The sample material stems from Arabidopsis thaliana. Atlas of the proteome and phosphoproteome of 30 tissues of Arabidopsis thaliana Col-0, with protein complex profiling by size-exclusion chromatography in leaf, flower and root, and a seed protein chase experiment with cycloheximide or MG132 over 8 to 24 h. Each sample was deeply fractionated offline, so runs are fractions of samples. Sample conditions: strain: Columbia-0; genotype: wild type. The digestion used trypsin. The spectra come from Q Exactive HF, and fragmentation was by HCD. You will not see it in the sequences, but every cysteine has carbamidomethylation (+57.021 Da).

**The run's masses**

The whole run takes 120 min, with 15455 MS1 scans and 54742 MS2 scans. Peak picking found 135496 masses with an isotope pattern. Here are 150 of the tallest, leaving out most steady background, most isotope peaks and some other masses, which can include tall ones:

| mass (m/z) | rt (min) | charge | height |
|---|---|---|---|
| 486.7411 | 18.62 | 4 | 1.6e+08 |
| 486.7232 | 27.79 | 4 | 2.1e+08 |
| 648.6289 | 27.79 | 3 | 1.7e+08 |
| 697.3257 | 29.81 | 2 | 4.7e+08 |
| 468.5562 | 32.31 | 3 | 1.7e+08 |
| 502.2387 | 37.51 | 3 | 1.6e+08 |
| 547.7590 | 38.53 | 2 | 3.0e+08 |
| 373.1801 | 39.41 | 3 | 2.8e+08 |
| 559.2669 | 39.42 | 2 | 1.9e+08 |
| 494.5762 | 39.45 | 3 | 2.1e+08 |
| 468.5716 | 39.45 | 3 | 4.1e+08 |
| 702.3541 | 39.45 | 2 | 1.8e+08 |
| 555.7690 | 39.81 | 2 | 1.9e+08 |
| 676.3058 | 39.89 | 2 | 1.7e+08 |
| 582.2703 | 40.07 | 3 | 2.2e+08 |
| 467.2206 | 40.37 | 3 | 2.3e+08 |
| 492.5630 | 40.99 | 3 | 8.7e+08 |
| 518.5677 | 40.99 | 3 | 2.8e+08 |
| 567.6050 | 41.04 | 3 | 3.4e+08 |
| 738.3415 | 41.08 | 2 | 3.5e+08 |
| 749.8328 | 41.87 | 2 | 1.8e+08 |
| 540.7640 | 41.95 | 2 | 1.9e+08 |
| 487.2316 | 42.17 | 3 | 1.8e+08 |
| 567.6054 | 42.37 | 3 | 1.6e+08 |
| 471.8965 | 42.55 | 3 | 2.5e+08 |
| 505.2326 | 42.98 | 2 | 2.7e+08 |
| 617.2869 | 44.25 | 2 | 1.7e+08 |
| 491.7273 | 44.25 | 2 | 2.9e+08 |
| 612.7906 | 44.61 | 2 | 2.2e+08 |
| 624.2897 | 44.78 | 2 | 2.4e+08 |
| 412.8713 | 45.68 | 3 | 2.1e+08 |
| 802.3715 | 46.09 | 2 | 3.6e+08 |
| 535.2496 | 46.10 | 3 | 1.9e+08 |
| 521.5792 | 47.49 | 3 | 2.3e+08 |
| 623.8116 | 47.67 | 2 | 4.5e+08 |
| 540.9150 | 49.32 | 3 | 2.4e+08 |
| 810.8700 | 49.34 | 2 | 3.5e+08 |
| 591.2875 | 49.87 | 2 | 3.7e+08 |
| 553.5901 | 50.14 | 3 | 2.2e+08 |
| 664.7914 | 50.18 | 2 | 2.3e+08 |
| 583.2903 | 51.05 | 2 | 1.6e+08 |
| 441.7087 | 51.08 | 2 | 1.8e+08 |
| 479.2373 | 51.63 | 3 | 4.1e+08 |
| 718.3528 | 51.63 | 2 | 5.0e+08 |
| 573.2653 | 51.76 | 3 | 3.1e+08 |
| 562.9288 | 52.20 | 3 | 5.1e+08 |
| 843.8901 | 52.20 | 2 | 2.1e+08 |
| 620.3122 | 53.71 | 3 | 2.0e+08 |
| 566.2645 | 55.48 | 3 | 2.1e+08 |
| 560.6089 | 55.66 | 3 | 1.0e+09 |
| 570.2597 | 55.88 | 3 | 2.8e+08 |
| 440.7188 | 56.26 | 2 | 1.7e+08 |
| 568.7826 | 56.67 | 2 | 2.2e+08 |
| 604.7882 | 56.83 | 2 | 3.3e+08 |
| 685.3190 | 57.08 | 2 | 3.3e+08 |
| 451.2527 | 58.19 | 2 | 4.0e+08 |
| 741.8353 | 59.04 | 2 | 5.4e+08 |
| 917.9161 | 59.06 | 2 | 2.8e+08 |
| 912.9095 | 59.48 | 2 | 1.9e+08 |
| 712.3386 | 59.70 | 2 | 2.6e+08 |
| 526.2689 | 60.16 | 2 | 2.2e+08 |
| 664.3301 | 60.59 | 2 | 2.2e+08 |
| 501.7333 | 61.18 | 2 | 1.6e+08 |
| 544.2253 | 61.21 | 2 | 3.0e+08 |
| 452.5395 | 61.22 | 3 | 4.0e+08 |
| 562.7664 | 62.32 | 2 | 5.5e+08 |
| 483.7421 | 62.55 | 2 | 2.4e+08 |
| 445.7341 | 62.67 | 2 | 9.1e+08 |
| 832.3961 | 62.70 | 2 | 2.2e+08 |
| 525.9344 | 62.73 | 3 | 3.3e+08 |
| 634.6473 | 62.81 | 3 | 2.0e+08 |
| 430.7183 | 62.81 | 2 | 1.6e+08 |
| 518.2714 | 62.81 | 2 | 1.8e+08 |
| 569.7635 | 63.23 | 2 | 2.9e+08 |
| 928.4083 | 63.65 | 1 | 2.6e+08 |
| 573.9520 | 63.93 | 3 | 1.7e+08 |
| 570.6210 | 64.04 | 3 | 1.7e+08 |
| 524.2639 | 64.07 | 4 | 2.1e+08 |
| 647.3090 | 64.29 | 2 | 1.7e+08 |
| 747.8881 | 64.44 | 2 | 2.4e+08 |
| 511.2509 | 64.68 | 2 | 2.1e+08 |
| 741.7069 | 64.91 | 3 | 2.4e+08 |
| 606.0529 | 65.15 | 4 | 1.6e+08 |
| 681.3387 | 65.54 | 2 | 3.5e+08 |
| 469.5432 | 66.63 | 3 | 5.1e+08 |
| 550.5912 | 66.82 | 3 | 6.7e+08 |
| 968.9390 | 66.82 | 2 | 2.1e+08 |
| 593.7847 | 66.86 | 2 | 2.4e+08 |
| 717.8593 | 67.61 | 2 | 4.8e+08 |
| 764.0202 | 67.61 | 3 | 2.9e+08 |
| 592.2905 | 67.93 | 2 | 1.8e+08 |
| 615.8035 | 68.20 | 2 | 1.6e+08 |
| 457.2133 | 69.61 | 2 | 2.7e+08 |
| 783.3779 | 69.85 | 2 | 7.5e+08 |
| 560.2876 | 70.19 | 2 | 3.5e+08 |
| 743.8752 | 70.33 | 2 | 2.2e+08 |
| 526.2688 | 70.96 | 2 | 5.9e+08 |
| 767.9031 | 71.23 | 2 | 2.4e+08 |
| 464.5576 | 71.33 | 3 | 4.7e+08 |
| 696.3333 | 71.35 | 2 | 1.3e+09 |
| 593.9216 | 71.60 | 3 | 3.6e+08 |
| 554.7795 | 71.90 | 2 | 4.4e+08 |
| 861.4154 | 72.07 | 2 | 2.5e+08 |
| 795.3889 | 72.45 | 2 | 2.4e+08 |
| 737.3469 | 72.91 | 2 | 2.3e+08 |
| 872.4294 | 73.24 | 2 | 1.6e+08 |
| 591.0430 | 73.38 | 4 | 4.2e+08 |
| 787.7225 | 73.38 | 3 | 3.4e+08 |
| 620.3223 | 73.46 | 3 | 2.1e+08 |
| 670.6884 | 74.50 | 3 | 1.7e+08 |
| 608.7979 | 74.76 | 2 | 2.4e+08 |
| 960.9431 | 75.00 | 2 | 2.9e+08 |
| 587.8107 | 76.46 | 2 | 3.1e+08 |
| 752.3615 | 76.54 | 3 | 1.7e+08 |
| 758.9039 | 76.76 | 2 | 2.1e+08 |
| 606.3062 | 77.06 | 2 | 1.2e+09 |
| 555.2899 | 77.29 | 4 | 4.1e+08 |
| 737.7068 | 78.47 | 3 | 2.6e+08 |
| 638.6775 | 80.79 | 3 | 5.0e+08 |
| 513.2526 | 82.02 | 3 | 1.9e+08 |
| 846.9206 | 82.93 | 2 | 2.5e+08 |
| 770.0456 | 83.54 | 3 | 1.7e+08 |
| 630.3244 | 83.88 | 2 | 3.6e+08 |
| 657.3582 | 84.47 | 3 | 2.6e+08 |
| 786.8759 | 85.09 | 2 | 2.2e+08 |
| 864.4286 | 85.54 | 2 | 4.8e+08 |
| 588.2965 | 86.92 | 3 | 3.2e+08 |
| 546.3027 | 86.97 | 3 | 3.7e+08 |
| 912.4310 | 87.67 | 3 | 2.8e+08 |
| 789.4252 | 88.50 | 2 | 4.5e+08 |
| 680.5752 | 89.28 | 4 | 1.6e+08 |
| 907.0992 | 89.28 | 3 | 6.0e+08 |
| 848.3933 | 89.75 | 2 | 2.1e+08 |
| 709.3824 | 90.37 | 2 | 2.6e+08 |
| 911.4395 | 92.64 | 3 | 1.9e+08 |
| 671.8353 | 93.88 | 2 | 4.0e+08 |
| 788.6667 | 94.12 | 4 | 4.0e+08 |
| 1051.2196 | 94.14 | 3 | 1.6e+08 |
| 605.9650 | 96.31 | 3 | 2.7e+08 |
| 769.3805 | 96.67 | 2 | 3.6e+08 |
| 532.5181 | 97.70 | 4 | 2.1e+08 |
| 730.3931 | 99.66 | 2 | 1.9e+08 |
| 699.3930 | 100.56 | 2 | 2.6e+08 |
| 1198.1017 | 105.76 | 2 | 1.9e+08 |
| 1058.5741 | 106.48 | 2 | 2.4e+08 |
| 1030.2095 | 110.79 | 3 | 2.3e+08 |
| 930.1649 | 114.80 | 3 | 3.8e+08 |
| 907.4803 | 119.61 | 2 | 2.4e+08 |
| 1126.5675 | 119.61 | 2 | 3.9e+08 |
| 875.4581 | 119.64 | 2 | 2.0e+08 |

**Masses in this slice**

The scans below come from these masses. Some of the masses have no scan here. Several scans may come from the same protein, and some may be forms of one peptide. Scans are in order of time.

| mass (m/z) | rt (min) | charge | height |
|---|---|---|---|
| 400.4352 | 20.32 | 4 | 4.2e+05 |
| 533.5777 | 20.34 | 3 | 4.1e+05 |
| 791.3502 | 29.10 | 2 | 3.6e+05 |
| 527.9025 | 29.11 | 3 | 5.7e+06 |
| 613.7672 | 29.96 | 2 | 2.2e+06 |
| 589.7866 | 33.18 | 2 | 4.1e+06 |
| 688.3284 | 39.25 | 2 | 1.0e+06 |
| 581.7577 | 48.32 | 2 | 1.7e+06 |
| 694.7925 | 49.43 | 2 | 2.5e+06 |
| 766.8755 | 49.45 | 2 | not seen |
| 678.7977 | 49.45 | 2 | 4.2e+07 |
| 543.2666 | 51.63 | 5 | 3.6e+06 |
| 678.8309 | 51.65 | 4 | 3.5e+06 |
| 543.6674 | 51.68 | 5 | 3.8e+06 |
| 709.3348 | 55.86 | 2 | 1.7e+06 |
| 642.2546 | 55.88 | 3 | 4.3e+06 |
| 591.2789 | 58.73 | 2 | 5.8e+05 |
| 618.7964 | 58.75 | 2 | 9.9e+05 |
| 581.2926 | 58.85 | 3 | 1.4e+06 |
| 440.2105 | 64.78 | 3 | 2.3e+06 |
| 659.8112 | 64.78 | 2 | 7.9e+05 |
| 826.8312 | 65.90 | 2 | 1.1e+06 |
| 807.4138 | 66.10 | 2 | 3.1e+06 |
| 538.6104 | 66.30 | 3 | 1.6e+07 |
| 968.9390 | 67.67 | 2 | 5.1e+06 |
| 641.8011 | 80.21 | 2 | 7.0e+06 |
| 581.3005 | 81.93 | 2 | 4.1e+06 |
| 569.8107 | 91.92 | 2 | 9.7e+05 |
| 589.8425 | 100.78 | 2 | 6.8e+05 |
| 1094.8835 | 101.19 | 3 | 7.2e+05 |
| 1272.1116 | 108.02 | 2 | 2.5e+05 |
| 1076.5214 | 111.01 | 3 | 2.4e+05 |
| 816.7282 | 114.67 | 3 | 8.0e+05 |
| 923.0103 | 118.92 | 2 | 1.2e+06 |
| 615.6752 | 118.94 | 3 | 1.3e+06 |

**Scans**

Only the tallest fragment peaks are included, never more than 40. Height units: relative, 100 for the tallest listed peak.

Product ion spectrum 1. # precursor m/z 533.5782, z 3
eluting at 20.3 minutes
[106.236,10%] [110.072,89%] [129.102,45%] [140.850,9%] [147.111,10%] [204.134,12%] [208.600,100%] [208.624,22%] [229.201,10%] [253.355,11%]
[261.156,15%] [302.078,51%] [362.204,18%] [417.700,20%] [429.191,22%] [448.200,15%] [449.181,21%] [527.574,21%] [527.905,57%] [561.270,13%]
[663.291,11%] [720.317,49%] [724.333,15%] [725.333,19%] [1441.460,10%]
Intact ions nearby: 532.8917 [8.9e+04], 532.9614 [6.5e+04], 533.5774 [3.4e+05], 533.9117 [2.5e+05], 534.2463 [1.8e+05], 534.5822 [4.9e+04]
Fragment assignments:
  147.111 y1
  204.134 y2
  261.156 y3
  362.204 y4
  663.291 y7
  720.317 y8
  429.191 y9++
  129.102 y1-H2O
  449.181 b4-NH3
  527.574 precursor-H2O+++
  527.905 precursor-NH3+++
  110.072 immonium H
Leading candidate: QEAHIYHGDGETGGK (confident)

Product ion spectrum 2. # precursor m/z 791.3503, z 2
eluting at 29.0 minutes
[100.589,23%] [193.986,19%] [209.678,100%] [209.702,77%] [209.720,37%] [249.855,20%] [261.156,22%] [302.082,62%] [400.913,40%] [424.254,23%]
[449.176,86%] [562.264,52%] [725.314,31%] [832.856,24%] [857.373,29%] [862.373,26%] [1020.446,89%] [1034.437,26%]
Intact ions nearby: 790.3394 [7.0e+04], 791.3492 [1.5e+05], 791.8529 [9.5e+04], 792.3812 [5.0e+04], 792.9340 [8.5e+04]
Fragment assignments:
  261.156 y3
  857.373 y9
  1020.446 y10
  449.176 b4
  562.264 b5
  725.314 b6
  862.373 b7
  1034.437 b9
Leading candidate: (pyro)-QEAHIYHGDGETGGK (probable)

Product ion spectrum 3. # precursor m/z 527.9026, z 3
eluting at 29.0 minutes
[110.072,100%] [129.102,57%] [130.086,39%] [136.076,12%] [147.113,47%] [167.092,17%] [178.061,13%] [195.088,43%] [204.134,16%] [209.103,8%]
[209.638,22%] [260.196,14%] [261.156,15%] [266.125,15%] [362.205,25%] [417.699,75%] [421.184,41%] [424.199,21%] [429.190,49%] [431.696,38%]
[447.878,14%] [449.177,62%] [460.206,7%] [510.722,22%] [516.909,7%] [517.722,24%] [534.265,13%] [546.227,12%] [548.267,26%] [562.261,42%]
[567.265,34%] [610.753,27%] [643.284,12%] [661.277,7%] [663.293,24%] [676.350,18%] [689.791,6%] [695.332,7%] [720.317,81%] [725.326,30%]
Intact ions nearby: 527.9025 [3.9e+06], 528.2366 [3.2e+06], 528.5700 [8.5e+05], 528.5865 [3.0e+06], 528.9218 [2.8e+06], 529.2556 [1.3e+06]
The same neutral mass as scan 2, at another charge and at about the same time. Shared peaks include scan 2's b4, b5, b6 and y3.
Fragment assignments:
  147.113 y1
  204.134 y2
  261.156 y3
  362.205 y4
  548.267 y6
  663.293 y7
  720.317 y8
  429.190 y9++
  510.722 y10++
  567.265 y11++
  424.199 y12+++
  447.878 y13+++
  449.177 b4
  562.261 b5
  725.326 b6
  431.696 b7++
  460.206 b8++
  517.722 b9++
  546.227 b10++
  610.753 b11++
  661.277 b12++
  689.791 b13++
  129.102 y1-H2O
  130.086 y1-NH3
  266.125 y6-NH3++
  421.184 a4
  534.265 a5
  167.092 HG-CO internal
  195.088 HG internal
  209.103 AH internal
  110.072 immonium H
  136.076 immonium Y
Leading candidate: (pyro)-QEAHIYHGDGETGGK (confident)

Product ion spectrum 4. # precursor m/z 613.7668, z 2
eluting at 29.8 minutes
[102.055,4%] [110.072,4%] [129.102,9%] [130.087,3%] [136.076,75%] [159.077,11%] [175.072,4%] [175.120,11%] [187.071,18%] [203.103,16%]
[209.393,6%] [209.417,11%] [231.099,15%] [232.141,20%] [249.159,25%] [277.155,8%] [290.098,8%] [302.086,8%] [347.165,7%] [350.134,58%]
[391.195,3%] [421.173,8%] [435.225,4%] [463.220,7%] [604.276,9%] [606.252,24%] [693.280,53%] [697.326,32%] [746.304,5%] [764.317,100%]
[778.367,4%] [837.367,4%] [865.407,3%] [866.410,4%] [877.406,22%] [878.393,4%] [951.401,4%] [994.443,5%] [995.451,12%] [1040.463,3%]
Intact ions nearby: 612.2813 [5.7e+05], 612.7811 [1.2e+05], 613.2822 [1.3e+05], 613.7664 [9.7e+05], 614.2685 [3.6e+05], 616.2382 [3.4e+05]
Fragment assignments:
  175.120 y1
  232.141 y2
  347.165 y3
  606.252 y6
  693.280 y7
  764.317 y8
  877.406 y9
  1040.463 y10
  187.071 b2
  350.134 b3
  463.220 b4
  746.304 y8-H2O
  159.077 a2
  435.225 a4
  249.159 YI-CO internal
  277.155 YI internal
  102.055 immonium E
  136.076 immonium Y
Leading candidate: GEYIASGSDDGR (confident)

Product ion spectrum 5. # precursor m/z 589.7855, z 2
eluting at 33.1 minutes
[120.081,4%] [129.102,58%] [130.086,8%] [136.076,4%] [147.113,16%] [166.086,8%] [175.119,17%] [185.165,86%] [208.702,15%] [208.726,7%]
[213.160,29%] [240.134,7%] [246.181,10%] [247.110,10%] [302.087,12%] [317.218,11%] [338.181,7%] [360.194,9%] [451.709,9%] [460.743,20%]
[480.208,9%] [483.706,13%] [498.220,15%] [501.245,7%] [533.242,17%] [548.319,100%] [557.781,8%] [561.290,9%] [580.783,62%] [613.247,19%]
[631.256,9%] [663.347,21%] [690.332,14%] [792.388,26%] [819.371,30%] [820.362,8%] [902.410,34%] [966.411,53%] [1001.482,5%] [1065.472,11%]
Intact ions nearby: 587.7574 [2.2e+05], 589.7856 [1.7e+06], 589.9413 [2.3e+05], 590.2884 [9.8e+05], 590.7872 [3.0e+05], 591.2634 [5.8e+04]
Fragment assignments:
  147.113 y1
  246.181 y2
  317.218 y3
  561.290 y5
  690.332 y6
  819.371 y7
  966.411 y8
  483.706 y8++
  1065.472 y9
  533.242 y9++
  213.160 b2
  360.194 b3
  129.102 y1-H2O
  130.086 y1-NH3
  902.410 y8-CH4SO
  451.709 y8-CH4SO++
  1001.482 y9-CH4SO
  501.245 y9-CH4SO++
  185.165 a2
  557.781 precursor-CH4SO++
  580.783 precursor-H2O++
  247.110 VM(ox) internal
Leading candidate: IVM(ox)EEEDAVK (confident)

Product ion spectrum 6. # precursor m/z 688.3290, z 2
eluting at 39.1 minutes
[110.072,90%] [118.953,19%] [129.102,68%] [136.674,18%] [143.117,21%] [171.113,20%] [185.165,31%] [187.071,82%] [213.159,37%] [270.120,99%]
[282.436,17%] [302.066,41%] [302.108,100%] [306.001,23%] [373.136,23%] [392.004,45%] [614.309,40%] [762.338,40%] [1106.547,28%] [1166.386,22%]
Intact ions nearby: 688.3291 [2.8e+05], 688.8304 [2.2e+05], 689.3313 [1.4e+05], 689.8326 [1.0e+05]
Fragment assignments:
  270.120 y2
  762.338 y6
  187.071 b2
  373.136 b4
  614.309 b6
  1106.547 b10
  110.072 immonium H
Leading candidate: GEADKIYTVEHN (likely)

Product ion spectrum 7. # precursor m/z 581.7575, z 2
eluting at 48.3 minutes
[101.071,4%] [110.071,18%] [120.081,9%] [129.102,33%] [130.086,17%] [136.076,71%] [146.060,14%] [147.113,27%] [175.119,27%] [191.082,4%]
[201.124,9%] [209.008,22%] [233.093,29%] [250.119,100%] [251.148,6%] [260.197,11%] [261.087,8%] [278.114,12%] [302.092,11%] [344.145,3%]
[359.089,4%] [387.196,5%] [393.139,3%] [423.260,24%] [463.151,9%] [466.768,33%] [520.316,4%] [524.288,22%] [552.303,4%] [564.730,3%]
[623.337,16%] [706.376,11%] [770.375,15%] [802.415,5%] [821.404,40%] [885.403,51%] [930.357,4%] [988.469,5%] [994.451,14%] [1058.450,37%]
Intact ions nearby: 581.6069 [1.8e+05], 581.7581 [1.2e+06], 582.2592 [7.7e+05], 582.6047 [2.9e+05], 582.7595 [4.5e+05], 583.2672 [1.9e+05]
Fragment assignments:
  147.113 y1
  260.197 y2
  423.260 y3
  552.303 y4
  623.337 y5
  770.375 y6
  885.403 y7
  278.114 b2
  393.139 b3
  129.102 y1-H2O
  130.086 y1-NH3
  706.376 y6-CH4SO
  821.404 y7-CH4SO
  261.087 b2-NH3
  250.119 a2
  463.151 DM(ox)AE internal
  136.076 immonium Y
Leading candidate: NYDM(ox)AEYLK (confident)

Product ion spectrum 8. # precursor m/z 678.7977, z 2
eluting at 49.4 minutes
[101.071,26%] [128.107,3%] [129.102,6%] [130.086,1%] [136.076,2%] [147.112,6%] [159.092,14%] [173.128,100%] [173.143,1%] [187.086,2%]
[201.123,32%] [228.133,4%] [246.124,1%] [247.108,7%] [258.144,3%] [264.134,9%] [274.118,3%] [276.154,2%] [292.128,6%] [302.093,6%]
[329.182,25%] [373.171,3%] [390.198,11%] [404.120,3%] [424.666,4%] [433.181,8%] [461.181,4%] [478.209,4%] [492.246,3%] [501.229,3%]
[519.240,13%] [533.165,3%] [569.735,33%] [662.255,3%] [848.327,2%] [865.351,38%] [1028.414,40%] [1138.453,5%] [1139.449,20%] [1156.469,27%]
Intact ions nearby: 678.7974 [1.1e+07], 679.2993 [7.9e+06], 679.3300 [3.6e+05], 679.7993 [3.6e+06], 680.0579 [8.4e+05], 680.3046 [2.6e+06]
Fragment assignments:
  147.112 y1
  276.154 y2
  390.198 y3
  519.240 y4
  865.351 y6
  433.181 y6++
  1028.414 y7
  1156.469 y8
  201.123 b2
  329.182 b3
  492.246 b4
  129.102 y1-H2O
  130.086 y1-NH3
  258.144 y2-H2O
  373.171 y3-NH3
  501.229 y4-H2O
  848.327 y6-NH3
  424.666 y6-NH3++
  1138.453 y8-H2O
  1139.449 y8-NH3
  569.735 y8-H2O++
  173.128 a2
  228.133 VQ internal
  264.134 QY-CO internal
  292.128 QY internal
  404.120 CEN internal
  478.209 QYW internal
  533.165 CENE internal
  101.071 immonium Q
  136.076 immonium Y
  159.092 immonium W
Leading candidate: TVQYWCENEK (confident)

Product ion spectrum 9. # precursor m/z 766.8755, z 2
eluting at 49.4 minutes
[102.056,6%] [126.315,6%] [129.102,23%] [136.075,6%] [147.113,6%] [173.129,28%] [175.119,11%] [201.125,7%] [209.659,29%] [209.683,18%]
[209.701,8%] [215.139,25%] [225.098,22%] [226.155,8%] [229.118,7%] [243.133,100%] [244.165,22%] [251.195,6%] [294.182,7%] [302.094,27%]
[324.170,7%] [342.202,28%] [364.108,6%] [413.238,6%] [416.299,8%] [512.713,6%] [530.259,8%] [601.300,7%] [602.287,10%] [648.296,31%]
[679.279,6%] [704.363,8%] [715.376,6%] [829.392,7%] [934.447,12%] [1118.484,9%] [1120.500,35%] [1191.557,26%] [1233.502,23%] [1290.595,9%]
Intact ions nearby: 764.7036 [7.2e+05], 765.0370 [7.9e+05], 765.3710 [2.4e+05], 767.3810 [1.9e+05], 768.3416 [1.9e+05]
Fragment assignments:
  147.113 y1
  704.363 y6
  934.447 y8
  1120.500 y10
  1191.557 y11
  1290.595 y12
  243.133 b2
  342.202 b3
  413.238 b4
  829.392 b8
  129.102 y1-H2O
  215.139 a2
  201.125 EV-CO internal
  229.118 EV internal
  102.056 immonium E
Leading candidate: LEVAGETESDLNQK (probable)

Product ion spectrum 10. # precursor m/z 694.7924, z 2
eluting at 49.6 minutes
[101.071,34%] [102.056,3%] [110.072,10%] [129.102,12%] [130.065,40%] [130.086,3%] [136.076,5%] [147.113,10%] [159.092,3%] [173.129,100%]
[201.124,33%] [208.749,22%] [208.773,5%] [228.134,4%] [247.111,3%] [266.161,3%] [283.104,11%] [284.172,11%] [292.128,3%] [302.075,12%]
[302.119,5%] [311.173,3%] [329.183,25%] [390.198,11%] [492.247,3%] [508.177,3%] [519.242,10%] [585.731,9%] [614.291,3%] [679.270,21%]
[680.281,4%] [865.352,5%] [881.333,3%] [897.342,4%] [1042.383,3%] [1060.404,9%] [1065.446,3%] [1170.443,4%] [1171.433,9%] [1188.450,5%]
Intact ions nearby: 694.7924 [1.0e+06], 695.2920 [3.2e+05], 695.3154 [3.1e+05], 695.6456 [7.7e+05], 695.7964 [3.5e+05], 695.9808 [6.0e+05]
Relative to scan 8, this peptide measures about 31.99 Da heavier. The peaks in common include that scan's b2, b3, b4, y1, y3 and y4. Moved by the same mass: scan 8's y6 to 897.342, y7 to 1060.404.
Fragment assignments:
  147.113 y1
  390.198 y3
  519.242 y4
  679.270 y5
  897.342 y6
  1060.404 y7
  201.124 b2
  329.183 b3
  492.247 b4
  129.102 y1-H2O
  130.086 y1-NH3
  1170.443 y8-H2O
  1171.433 y8-NH3
  585.731 y8-H2O++
  311.173 b3-H2O
  173.129 a2
  228.134 VQ internal
  292.128 QY internal
  101.071 immonium Q
  102.056 immonium E
  136.076 immonium Y
  159.092 immonium W
Leading candidate: TVQYW(diox)CENEK (probable)

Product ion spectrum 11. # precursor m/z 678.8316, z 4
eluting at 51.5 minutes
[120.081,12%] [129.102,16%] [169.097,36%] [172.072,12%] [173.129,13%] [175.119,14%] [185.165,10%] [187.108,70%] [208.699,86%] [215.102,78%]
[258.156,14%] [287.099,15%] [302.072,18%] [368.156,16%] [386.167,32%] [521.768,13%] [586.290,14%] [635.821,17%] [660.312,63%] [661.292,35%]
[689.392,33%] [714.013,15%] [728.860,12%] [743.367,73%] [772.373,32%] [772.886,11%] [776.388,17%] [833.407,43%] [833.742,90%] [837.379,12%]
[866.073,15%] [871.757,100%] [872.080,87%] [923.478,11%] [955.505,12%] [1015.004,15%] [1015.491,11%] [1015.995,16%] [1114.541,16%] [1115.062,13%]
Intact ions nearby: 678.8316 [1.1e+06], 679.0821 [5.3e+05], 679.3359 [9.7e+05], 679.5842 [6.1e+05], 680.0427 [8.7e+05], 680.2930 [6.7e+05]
Fragment assignments:
  175.119 y1
  689.392 y6
  955.505 y8
  521.768 y9++
  586.290 y10++
  635.821 y11++
  728.860 y13++
  772.373 y14++
  1015.004 y18++
  1114.541 y20++
  743.367 y20+++
  776.388 y21+++
  833.407 y23+++
  871.757 y24+++
  215.102 b2
  386.167 b4
  368.156 b4-H2O
  187.108 a2
  172.072 GN internal
  287.099 DGN internal
  833.742 y23+++ isotope
Leading candidate: VDGNVAQLDKESGEVESEHSGLKER (confident)

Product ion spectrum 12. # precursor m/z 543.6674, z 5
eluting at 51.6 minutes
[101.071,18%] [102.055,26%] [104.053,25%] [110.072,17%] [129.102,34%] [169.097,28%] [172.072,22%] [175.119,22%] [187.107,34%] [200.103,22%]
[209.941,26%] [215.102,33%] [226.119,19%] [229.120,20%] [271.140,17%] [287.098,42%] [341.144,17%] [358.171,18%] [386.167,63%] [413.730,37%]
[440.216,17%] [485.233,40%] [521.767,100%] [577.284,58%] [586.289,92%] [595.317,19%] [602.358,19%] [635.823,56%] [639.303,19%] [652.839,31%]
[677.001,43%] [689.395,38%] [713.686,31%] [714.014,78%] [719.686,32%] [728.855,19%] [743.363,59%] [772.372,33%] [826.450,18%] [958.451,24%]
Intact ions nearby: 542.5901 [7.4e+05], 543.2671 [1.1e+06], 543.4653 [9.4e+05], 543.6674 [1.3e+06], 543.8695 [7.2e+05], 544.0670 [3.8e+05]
Fragment assignments:
  175.119 y1
  602.358 y5
  689.395 y6
  826.450 y7
  413.730 y7++
  521.767 y9++
  586.289 y10++
  635.823 y11++
  728.855 y13++
  772.372 y14++
  958.451 y17++
  639.303 y17+++
  677.001 y18+++
  719.686 y19+++
  743.363 y20+++
  215.102 b2
  386.167 b4
  485.233 b5
  577.284 y10-H2O++
  187.107 a2
  358.171 a4
  172.072 GN internal
  200.103 AQ internal
  229.120 LD internal
  271.140 GNV internal
  287.098 DGN internal
  101.071 immonium Q
  102.055 immonium E
  110.072 immonium H
Leading candidate: VDGNVAQLDKESGEVESEHSGLKER isolated at M+2 (confident)

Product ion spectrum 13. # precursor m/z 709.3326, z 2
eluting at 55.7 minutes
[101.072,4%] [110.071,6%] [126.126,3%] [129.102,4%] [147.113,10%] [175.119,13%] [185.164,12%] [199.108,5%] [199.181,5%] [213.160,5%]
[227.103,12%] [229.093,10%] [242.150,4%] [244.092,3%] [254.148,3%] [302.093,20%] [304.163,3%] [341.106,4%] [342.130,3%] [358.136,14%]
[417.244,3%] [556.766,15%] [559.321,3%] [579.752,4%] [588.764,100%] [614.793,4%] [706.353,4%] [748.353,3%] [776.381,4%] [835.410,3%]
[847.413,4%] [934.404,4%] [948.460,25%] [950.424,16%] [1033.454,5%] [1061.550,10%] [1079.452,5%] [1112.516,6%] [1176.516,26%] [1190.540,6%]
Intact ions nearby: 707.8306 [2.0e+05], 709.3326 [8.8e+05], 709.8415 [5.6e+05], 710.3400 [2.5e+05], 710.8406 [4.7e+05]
Fragment assignments:
  175.119 y1
  304.163 y2
  417.244 y3
  559.321 y5
  706.353 y6
  835.410 y7
  950.424 y8
  1079.452 y9
  1176.516 y10
  588.764 y10++
  242.150 b3
  1112.516 y10-CH4SO
  556.766 y10-CH4SO++
  579.752 y10-H2O++
  101.072 a2
  199.108 PE-CO internal
  227.103 PE internal
  342.130 PED internal
Leading candidate: AGLPEDEM(ox)AALER (confident)
Further peaks fit a co-eluting peptide: NNEITAEEITER (2+), giving b2 229.093, b3 358.136, y6 776.381, y7 847.413, y8 948.460, y9 1061.550

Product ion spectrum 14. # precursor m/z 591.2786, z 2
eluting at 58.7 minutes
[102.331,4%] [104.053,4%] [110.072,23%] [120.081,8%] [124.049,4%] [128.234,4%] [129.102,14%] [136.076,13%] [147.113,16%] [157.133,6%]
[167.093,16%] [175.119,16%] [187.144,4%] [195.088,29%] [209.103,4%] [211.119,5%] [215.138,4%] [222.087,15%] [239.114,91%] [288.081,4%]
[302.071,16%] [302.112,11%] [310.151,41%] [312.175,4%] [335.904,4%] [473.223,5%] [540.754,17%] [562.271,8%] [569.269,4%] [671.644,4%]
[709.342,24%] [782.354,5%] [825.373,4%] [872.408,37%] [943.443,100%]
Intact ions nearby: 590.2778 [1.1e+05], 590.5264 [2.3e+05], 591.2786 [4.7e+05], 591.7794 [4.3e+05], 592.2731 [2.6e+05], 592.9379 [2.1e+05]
Fragment assignments:
  175.119 y1
  562.271 y4
  709.342 y5
  872.408 y6
  943.443 y7
  540.754 y8++
  239.114 b2
  310.151 b3
  211.119 a2
  209.103 HA internal
  110.072 immonium H
  120.081 immonium F
  136.076 immonium Y
Leading candidate: THAYFSWNR (confident)

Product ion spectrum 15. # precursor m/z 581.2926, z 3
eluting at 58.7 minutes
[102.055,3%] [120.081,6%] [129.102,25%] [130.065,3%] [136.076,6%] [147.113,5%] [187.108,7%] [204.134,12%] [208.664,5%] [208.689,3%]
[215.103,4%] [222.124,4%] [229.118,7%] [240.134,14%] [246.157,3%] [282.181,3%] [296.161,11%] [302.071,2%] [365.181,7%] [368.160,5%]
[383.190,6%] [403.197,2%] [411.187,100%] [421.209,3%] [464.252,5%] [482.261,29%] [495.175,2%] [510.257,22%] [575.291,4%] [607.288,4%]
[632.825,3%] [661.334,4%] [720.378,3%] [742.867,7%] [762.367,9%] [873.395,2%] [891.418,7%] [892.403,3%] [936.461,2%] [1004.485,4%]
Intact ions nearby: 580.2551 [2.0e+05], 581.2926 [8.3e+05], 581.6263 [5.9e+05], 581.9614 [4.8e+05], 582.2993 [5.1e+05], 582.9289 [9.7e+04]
Fragment assignments:
  147.113 y1
  204.134 y2
  762.367 y7
  1004.485 y9
  632.825 y11++
  661.334 y12++
  742.867 y13++
  421.209 b3
  129.102 y1-H2O
  187.108 y2-NH3
  873.395 y8-H2O
  240.134 b2-H2O
  403.197 b3-H2O
  607.288 b5-H2O
  720.378 b6-H2O
  102.055 a1
  575.291 precursor-H2O+++
  368.160 YGF internal
  120.081 immonium F
  136.076 immonium Y
Leading candidate: EKYGFLLEGEKEDGK (confident)

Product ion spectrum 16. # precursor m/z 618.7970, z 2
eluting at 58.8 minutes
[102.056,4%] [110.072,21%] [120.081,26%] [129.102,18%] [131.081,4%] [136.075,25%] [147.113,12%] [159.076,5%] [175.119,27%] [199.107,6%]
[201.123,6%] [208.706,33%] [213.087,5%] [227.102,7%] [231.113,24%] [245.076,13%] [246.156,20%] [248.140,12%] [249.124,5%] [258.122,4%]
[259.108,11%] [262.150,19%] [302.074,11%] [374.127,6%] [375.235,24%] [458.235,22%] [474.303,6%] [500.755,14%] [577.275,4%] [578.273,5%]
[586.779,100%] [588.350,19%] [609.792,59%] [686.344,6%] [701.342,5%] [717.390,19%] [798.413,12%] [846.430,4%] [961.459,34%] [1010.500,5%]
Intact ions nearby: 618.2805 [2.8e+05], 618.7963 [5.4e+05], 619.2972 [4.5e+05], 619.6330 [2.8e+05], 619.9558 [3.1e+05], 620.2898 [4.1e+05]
Fragment assignments:
  175.119 y1
  262.150 y2
  375.235 y3
  474.303 y4
  588.350 y5
  717.390 y6
  846.430 y7
  961.459 y8
  258.122 b2-H2O
  259.108 b2-NH3
  248.140 a2
  609.792 precursor-H2O++
  201.123 LS internal
  245.076 DE internal
  102.056 immonium E
  120.081 immonium F
Leading candidate: QFDEENVLSR (confident)

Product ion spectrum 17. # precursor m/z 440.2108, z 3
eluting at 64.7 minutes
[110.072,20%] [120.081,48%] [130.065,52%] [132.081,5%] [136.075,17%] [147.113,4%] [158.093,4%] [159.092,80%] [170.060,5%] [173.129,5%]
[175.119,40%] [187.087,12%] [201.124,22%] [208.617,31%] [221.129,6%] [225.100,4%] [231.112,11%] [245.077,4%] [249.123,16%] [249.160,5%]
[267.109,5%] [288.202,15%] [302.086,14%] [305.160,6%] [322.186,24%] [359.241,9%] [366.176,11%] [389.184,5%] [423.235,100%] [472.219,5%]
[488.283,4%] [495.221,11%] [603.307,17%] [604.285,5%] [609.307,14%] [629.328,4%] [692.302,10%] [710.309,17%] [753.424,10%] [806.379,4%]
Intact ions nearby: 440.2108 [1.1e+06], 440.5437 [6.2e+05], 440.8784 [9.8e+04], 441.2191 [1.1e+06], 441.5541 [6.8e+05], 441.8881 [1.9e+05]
Fragment assignments:
  175.119 y1
  322.186 y2
  423.235 y3
  609.307 y4
  305.160 y4++
  366.176 b3
  495.221 b4
  710.309 b6
  158.093 y1-NH3
  692.302 b6-H2O
  201.124 a2
  221.129 TF-CO internal
  231.112 TF-H2O internal
  249.123 TF internal
  267.109 HE internal
  389.184 TWT internal
  110.072 immonium H
  120.081 immonium F
  159.092 immonium W
Leading candidate: DLHENTWTFR (confident)

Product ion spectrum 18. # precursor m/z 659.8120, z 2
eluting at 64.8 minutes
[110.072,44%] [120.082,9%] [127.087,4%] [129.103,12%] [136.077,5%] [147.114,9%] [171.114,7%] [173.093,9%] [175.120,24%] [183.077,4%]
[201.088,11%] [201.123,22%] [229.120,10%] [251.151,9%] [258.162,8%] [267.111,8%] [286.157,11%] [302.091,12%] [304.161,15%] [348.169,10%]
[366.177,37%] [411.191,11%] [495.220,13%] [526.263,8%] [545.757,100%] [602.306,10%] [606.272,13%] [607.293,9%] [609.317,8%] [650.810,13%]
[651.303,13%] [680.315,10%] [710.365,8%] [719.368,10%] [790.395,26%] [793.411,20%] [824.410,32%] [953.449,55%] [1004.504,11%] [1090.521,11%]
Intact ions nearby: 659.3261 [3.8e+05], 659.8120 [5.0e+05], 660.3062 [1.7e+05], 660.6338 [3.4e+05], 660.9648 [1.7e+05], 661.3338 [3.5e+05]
Same neutral mass as scan 17, in a different charge state and at about the same time. Shared peaks include scan 17's b3, b4, y1 and y4.
Fragment assignments:
  175.120 y1
  609.317 y4
  710.365 y5
  824.410 y6
  953.449 y7
  1090.521 y8
  545.757 y8++
  602.306 y9++
  229.120 b2
  366.177 b3
  495.220 b4
  348.169 b3-H2O
  201.123 a2
  650.810 precursor-H2O++
  651.303 precursor-NH3++
  251.151 LH internal
  267.111 HE internal
  110.072 immonium H
  120.082 immonium F
Leading candidate: DLHENTWTFR (confident)

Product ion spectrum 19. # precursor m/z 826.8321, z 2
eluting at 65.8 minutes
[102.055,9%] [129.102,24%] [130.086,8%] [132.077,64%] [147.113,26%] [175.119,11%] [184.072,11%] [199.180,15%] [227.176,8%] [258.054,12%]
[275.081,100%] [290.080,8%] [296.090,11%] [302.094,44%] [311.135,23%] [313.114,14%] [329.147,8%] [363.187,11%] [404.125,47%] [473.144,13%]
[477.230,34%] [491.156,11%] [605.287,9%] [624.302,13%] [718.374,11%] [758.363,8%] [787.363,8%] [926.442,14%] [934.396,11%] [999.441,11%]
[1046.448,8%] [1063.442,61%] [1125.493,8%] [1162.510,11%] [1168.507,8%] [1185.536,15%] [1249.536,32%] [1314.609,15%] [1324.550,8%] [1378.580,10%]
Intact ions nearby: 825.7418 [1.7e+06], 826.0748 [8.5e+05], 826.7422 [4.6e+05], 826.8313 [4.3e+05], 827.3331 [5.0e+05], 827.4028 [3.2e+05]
Fragment assignments:
  147.113 y1
  363.187 y3
  477.230 y4
  624.302 y5
  787.363 y6
  934.396 y7
  1063.442 y8
  1162.510 y9
  1249.536 y10
  1378.580 y11
  275.081 b2
  404.125 b3
  491.156 b4
  129.102 y1-H2O
  130.086 y1-NH3
  999.441 y8-CH4SO
  1185.536 y10-CH4SO
  258.054 b2-NH3
  473.144 b4-H2O
  290.080 CE internal
  102.055 immonium E
Leading candidate: NCESVEM(ox)YFNSEK (confident)

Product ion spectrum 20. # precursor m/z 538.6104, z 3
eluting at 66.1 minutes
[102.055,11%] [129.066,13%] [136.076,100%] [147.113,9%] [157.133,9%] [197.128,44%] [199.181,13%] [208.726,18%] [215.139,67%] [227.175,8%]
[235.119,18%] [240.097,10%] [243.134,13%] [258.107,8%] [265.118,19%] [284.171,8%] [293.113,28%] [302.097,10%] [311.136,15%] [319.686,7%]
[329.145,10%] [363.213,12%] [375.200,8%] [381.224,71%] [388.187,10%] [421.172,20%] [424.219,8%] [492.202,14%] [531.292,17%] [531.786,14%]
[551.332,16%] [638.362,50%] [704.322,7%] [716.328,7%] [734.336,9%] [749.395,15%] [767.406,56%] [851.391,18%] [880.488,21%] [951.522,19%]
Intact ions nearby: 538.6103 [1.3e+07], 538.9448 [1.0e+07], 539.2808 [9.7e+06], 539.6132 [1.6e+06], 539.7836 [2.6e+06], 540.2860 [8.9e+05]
Fragment assignments:
  147.113 y1
  284.171 y2
  381.224 y3
  551.332 y5
  638.362 y6
  319.686 y6++
  767.406 y7
  880.488 y8
  951.522 y9
  243.134 b2
  734.336 b6
  363.213 y3-H2O
  749.395 y7-H2O
  375.200 y7-H2O++
  531.292 y10-H2O++
  531.786 y10-NH3++
  388.187 b3-H2O
  716.328 b6-H2O
  102.055 a1
  215.139 a2
  235.119 PH internal
  240.097 EQ-H2O internal
  258.107 EQ internal
  265.118 YE-CO internal
  293.113 YE internal
  311.136 EQA-H2O internal
  329.145 EQA internal
  421.172 YEQ internal
  136.076 immonium Y
Leading candidate: EIYEQAIESGLPHK (confident)

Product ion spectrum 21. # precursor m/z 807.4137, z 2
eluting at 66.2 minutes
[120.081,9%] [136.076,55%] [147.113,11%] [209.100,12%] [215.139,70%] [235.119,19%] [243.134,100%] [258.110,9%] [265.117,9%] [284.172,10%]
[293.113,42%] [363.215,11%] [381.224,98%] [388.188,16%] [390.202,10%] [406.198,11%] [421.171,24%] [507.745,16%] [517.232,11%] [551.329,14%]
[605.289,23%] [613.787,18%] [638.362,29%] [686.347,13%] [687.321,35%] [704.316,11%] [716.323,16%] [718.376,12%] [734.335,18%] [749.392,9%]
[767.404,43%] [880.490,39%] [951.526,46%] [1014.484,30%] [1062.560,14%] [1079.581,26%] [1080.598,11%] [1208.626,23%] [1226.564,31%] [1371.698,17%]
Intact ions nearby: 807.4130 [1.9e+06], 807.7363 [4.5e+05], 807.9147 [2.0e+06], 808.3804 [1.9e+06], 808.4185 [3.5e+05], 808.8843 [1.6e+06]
The same neutral mass as scan 20, in a different charge state and at about the same time. The peaks in common include that scan's y1, y2, y3, y5, y6, y7, y8 and y9.
Fragment assignments:
  147.113 y1
  284.172 y2
  381.224 y3
  551.329 y5
  638.362 y6
  767.404 y7
  880.490 y8
  951.526 y9
  1079.581 y10
  1208.626 y11
  1371.698 y12
  686.347 y12++
  243.134 b2
  406.198 b3
  734.335 b6
  363.215 y3-H2O
  749.392 y7-H2O
  1062.560 y10-NH3
  388.188 b3-H2O
  517.232 b4-H2O
  716.323 b6-H2O
  215.139 a2
  235.119 PH internal
  258.110 EQ internal
  265.117 YE-CO internal
  293.113 YE internal
  421.171 YEQ internal
  136.076 immonium Y
Leading candidate: EIYEQAIESGLPHK (confident)
Further peaks fit a co-eluting peptide: IEFPDPNVANENEK (2+), giving b3 390.202, y6 704.316, y9 1014.484, b11 1226.564

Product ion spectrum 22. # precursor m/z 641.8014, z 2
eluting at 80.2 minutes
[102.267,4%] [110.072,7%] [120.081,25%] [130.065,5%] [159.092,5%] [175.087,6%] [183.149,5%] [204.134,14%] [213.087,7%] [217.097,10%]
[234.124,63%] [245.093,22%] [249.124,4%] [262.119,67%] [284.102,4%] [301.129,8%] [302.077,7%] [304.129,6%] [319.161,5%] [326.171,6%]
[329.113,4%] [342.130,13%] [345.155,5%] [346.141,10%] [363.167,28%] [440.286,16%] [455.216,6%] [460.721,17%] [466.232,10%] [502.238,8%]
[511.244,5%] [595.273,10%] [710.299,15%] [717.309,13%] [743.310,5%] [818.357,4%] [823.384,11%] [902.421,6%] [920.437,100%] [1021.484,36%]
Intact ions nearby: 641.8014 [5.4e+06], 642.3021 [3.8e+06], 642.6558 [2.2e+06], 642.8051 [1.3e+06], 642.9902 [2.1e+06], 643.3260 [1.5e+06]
Fragment assignments:
  204.134 y2
  319.161 y3
  466.232 y4
  595.273 y5
  710.299 y6
  823.384 y7
  920.437 y8
  460.721 y8++
  1021.484 y9
  511.244 y9++
  262.119 b2
  363.167 b3
  902.421 y8-H2O
  502.238 y9-H2O++
  245.093 b2-NH3
  345.155 b3-H2O
  346.141 b3-NH3
  234.124 a2
  249.124 FT internal
  326.171 PLD internal
  455.216 PLDE internal
  717.309 PLDEFD internal
  120.081 immonium F
Leading candidate: NFTPLDEFDGK (confident)

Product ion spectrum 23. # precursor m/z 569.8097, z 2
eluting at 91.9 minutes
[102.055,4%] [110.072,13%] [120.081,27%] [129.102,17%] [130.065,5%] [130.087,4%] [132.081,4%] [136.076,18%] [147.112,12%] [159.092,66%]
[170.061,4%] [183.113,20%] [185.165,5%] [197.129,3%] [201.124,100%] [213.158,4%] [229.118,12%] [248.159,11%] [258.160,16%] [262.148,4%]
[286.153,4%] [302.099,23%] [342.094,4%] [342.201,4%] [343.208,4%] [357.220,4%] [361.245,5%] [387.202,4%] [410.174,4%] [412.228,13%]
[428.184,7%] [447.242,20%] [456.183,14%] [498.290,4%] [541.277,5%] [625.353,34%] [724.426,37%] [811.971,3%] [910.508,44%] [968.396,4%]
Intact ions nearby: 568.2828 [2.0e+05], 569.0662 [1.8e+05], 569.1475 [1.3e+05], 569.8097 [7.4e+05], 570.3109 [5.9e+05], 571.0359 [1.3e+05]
Fragment assignments:
  147.112 y1
  248.159 y2
  361.245 y3
  625.353 y5
  724.426 y6
  910.508 y7
  229.118 b2
  129.102 y1-H2O
  130.087 y1-NH3
  447.242 y7-NH3++
  201.124 a2
  387.202 a3
  258.160 WV-CO internal
  286.153 WV internal
  136.076 immonium Y
  159.092 immonium W
Leading candidate: DIWVTYLTK (confident)

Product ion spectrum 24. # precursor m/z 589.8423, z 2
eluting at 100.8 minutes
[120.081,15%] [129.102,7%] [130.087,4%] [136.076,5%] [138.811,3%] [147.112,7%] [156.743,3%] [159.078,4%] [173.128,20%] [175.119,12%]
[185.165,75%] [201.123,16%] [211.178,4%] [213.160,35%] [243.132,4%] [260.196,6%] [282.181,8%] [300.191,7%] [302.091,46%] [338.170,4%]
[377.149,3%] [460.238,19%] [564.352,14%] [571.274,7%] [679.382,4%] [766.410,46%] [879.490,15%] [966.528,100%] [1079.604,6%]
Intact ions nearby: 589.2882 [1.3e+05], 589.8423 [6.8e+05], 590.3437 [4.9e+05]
Fragment assignments:
  175.119 y1
  564.352 y4
  679.382 y5
  766.410 y6
  879.490 y7
  966.528 y8
  1079.604 y9
  213.160 b2
  300.191 b3
  282.181 b3-H2O
  185.165 a2
  173.128 LS-CO internal
  201.123 LS internal
  136.076 immonium Y
Leading candidate: VLSLSDILYR (confident)

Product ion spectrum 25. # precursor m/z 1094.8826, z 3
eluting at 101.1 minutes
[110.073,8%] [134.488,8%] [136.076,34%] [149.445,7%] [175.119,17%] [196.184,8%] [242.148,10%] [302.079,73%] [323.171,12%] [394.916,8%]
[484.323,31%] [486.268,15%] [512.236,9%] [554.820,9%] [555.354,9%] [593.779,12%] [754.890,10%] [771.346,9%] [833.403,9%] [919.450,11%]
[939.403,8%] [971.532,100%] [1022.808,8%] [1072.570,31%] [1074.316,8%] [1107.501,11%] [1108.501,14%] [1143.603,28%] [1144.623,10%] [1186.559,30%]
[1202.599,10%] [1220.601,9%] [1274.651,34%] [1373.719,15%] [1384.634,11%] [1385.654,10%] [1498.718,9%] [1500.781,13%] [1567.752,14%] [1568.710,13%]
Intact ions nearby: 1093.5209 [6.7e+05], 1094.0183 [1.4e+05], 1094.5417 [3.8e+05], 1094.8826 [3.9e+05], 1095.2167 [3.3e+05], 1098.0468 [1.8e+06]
Fragment assignments:
  175.119 y1
  971.532 y10
  486.268 y10++
  1072.570 y11
  1143.603 y12
  1274.651 y13
  1373.719 y14
  1567.752 b14
  323.171 b6-NH3++
  110.073 immonium H
Leading candidate: HISPLNSIDDFNDVGPSVVMATPGGLQSGLSR isolated at M+2 (possible)

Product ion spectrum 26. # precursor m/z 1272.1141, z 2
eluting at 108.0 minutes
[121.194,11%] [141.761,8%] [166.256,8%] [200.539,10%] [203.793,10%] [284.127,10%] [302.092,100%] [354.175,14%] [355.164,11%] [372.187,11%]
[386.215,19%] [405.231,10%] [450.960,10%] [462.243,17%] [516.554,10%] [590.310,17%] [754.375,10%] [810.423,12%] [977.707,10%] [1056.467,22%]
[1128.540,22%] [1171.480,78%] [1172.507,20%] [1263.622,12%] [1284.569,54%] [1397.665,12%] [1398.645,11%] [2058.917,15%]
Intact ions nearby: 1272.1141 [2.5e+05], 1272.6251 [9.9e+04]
Fragment assignments:
  405.231 y3
  462.243 y4
  590.310 y5
  1056.467 y9
  1171.480 y10
  1284.569 y11
  1397.665 y12
  372.187 b4
  284.127 b3-NH3
  354.175 b4-H2O
  355.164 b4-NH3
  1128.540 b12-NH3
Leading candidate: QTAALGGGFDNLLLN(deam)GMYDQGMVR isolated at M+1 (probable)

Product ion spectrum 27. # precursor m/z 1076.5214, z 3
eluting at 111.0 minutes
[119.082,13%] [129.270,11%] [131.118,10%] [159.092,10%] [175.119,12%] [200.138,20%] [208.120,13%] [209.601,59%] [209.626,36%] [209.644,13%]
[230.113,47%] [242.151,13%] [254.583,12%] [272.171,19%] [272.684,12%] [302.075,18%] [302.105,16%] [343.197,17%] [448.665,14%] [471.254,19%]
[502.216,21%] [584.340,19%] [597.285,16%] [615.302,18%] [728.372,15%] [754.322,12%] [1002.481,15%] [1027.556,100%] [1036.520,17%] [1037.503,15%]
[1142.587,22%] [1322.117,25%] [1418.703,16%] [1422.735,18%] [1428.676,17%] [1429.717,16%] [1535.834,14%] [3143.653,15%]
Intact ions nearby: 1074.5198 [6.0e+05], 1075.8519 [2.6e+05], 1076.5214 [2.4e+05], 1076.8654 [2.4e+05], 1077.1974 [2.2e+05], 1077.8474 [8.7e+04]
Fragment assignments:
  175.119 y1
  1027.556 y9
  1142.587 y10
  1418.703 y12
  1322.117 y23++
  230.113 b2
  343.197 b3
  471.254 b4
  584.340 b5
Leading candidate: TQIQLPDFM(ox)KDFTGGIEFDPEIQALNSR isolated at M+1 (probable)

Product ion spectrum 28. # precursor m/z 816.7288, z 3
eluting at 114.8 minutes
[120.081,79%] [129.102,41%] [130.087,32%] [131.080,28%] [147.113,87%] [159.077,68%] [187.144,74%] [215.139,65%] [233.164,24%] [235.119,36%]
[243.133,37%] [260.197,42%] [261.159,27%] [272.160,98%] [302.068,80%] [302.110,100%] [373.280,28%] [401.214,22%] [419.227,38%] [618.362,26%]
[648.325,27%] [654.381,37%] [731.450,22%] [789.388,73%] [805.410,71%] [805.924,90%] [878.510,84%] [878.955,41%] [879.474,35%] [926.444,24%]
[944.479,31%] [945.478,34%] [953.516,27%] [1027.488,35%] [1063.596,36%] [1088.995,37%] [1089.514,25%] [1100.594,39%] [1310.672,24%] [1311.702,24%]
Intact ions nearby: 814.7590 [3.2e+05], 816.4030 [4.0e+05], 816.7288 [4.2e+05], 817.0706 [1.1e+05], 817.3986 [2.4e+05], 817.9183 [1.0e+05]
Fragment assignments:
  147.113 y1
  789.388 y7
  926.444 y8
  1027.488 y9
  1310.672 y12
  805.410 y15++
  878.955 y16++
  944.479 y17++
  1088.995 y19++
  159.077 b2
  272.160 b3
  129.102 y1-H2O
  130.087 y1-NH3
  131.080 a2
  120.081 immonium F
Leading candidate: SAIECMFGLEGLLTHPQSSGWK (probable)
Further peaks fit a co-eluting peptide: HPWNIMTTSADEGQFLNMLIK (3+), giving b2 235.119, y2 260.197, y3 373.280, y5 618.362, b5 648.325, y6 731.450, y7 878.510, y9 1063.596

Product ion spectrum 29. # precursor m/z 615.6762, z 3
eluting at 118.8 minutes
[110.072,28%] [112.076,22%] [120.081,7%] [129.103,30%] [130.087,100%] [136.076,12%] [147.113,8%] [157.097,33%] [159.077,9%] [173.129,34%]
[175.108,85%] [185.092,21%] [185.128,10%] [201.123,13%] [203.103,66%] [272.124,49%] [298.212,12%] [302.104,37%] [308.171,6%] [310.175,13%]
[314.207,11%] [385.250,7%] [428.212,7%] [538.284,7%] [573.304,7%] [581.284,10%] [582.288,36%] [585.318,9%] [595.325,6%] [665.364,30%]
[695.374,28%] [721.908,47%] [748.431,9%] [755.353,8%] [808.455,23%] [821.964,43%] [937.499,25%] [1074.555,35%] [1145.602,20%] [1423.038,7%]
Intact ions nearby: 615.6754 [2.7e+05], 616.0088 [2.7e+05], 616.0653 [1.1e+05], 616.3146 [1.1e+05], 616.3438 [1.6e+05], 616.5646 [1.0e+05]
Fragment assignments:
  147.113 y1
  310.175 y2
  582.288 y5
  695.374 y6
  808.455 y7
  937.499 y8
  1074.555 y9
  1145.602 y10
  573.304 y10++
  665.364 y12++
  721.908 y13++
  821.964 y15++
  203.103 b2
  129.103 y1-H2O
  130.087 y1-NH3
  185.092 b2-H2O
  272.124 b3-H2O
  175.108 a2
  159.077 GT internal
  173.129 SI-CO internal
  185.128 LA internal
  201.123 SI internal
  298.212 ILA internal
  314.207 SIL internal
  110.072 immonium H
  136.076 immonium Y
Leading candidate: TTSILALAHELLGTNYK (confident)

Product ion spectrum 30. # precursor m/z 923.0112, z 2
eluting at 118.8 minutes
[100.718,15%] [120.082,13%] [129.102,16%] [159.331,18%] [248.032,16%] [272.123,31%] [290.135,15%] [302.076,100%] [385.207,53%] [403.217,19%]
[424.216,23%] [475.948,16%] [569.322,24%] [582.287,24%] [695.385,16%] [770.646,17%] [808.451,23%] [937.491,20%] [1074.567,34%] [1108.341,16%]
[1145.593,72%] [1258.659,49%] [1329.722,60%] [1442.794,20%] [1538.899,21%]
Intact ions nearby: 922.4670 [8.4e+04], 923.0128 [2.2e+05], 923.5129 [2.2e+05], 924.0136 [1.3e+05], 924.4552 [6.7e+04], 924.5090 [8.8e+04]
Same neutral mass as scan 29, in a different charge state and at about the same time. Shared peaks include that scan's y5, y6, y7, y8, y9 and y10.
Fragment assignments:
  424.216 y3
  582.287 y5
  695.385 y6
  808.451 y7
  937.491 y8
  1074.567 y9
  1145.593 y10
  1258.659 y11
  1329.722 y12
  1442.794 y13
  290.135 b3
  403.217 b4
  129.102 y1-H2O
  272.123 b3-H2O
  385.207 b4-H2O
  569.322 b6-H2O
Leading candidate: TTSILALAHELLGTNYK (confident)

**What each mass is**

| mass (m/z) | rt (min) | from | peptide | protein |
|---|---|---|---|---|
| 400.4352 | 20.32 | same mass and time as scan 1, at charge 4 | QEAHIYHGDGETGGK | BGAL9 |
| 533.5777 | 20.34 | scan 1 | QEAHIYHGDGETGGK | BGAL9 |
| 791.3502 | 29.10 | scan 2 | (pyro)-QEAHIYHGDGETGGK | BGAL9 |
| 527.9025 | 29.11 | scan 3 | (pyro)-QEAHIYHGDGETGGK | BGAL9 |
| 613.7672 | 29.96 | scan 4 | GEYIASGSDDGR | ASG2 |
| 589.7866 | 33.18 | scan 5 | IVM(ox)EEEDAVK | CPSF73-I |
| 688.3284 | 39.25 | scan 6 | GEADKIYTVEHN (uncertain) | BGAL9, if the peptide is right |
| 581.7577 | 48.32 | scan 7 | NYDM(ox)AEYLK | RFC2 |
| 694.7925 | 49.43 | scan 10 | TVQYW(diox)CENEK | PAP12 |
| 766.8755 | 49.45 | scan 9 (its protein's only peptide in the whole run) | LEVAGETESDLNQK | NAB domain-containing protein (A0A5S9WRX0) (rests on one peptide) |
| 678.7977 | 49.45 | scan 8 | TVQYWCENEK | PAP12 |
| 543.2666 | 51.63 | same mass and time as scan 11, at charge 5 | VDGNVAQLDKESGEVESEHSGLKER | CPSF73-I |
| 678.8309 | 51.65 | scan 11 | VDGNVAQLDKESGEVESEHSGLKER | CPSF73-I |
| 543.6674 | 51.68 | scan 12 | VDGNVAQLDKESGEVESEHSGLKER isolated at M+2 | CPSF73-I |
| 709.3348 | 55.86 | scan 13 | AGLPEDEM(ox)AALER | Uncharacterized protein (A0A178ULT4) |
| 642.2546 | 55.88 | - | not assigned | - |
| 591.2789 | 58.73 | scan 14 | THAYFSWNR | PAP12 |
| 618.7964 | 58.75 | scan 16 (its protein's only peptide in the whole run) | QFDEENVLSR | At4g36180 (rests on one peptide) |
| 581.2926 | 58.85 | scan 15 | EKYGFLLEGEKEDGK | F17A17.13 |
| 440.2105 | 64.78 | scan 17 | DLHENTWTFR | ARF5 |
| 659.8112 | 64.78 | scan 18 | DLHENTWTFR | ARF5 |
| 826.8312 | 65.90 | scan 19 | NCESVEM(ox)YFNSEK | CPSF73-I |
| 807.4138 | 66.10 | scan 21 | EIYEQAIESGLPHK | Uncharacterized protein (A0A178ULT4) |
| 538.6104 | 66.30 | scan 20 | EIYEQAIESGLPHK | Uncharacterized protein (A0A178ULT4) |
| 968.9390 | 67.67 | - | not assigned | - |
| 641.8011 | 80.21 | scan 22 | NFTPLDEFDGK | F17A17.13 |
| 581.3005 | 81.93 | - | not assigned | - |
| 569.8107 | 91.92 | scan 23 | DIWVTYLTK | Uncharacterized protein (A0A178ULT4) |
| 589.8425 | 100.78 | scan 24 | VLSLSDILYR | ASG2 |
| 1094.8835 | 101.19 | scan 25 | HISPLNSIDDFNDVGPSVVMATPGGLQSGLSR isolated at M+2 (uncertain) | CPSF73-I, if the peptide is right |
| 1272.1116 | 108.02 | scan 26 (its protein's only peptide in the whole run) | QTAALGGGFDNLLLN(deam)GMYDQGMVR isolated at M+1 | At2g25430 (rests on one peptide) |
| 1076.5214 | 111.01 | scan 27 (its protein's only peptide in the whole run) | TQIQLPDFM(ox)KDFTGGIEFDPEIQALNSR isolated at M+1 | SF1 (rests on one peptide) |
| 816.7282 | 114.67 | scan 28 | SAIECMFGLEGLLTHPQSSGWK | ARF5 |
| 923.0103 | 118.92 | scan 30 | TTSILALAHELLGTNYK | RFC2 |
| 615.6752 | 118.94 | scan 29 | TTSILALAHELLGTNYK | RFC2 |

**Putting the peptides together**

- Scans 4 and 24: 2 peptides of Protein ALTERED SEED GERMINATION 2 (ASG2, Q94BQ3). These scans cover residues 507-516 and 633-644 of its 757 residues.
- Scans 5, 11, 12 and 19: 3 peptides of Cleavage and polyadenylation specificity factor subunit 3-I (CPSF73-I, Q9C952). These scans cover residues 457-469, 604-613 and 649-673 of its 693 residues. Scan 25 may belong here too.
- Scans 7, 29 and 30: 2 peptides of Replication factor C subunit 2 (RFC2, Q9CAM7). These scans cover residues 62-78 and 284-292 of its 333 residues.
- Scans 8, 10 and 14: 2 peptides of Fe(3+)-Zn(2+) purple acid phosphatase 12 (PAP12, Q38924). These scans cover residues 89-98 and 431-439 of its 469 residues.
- Scans 13, 20, 21 and 23: 3 peptides of Uncharacterized protein (At5g28740, A0A178ULT4). These scans cover residues 586-594, 681-694 and 796-808 of its 917 residues.
- Scans 15 and 22: 2 peptides of DGCR14-like protein (F17A17.13, Q9S7V6). These scans cover residues 126-136 and 196-210 of its 508 residues.
- Scans 17, 18 and 28: 2 peptides of Auxin response factor 5 (ARF5, P93024). These scans cover residues 202-211 and 821-842 of its 902 residues.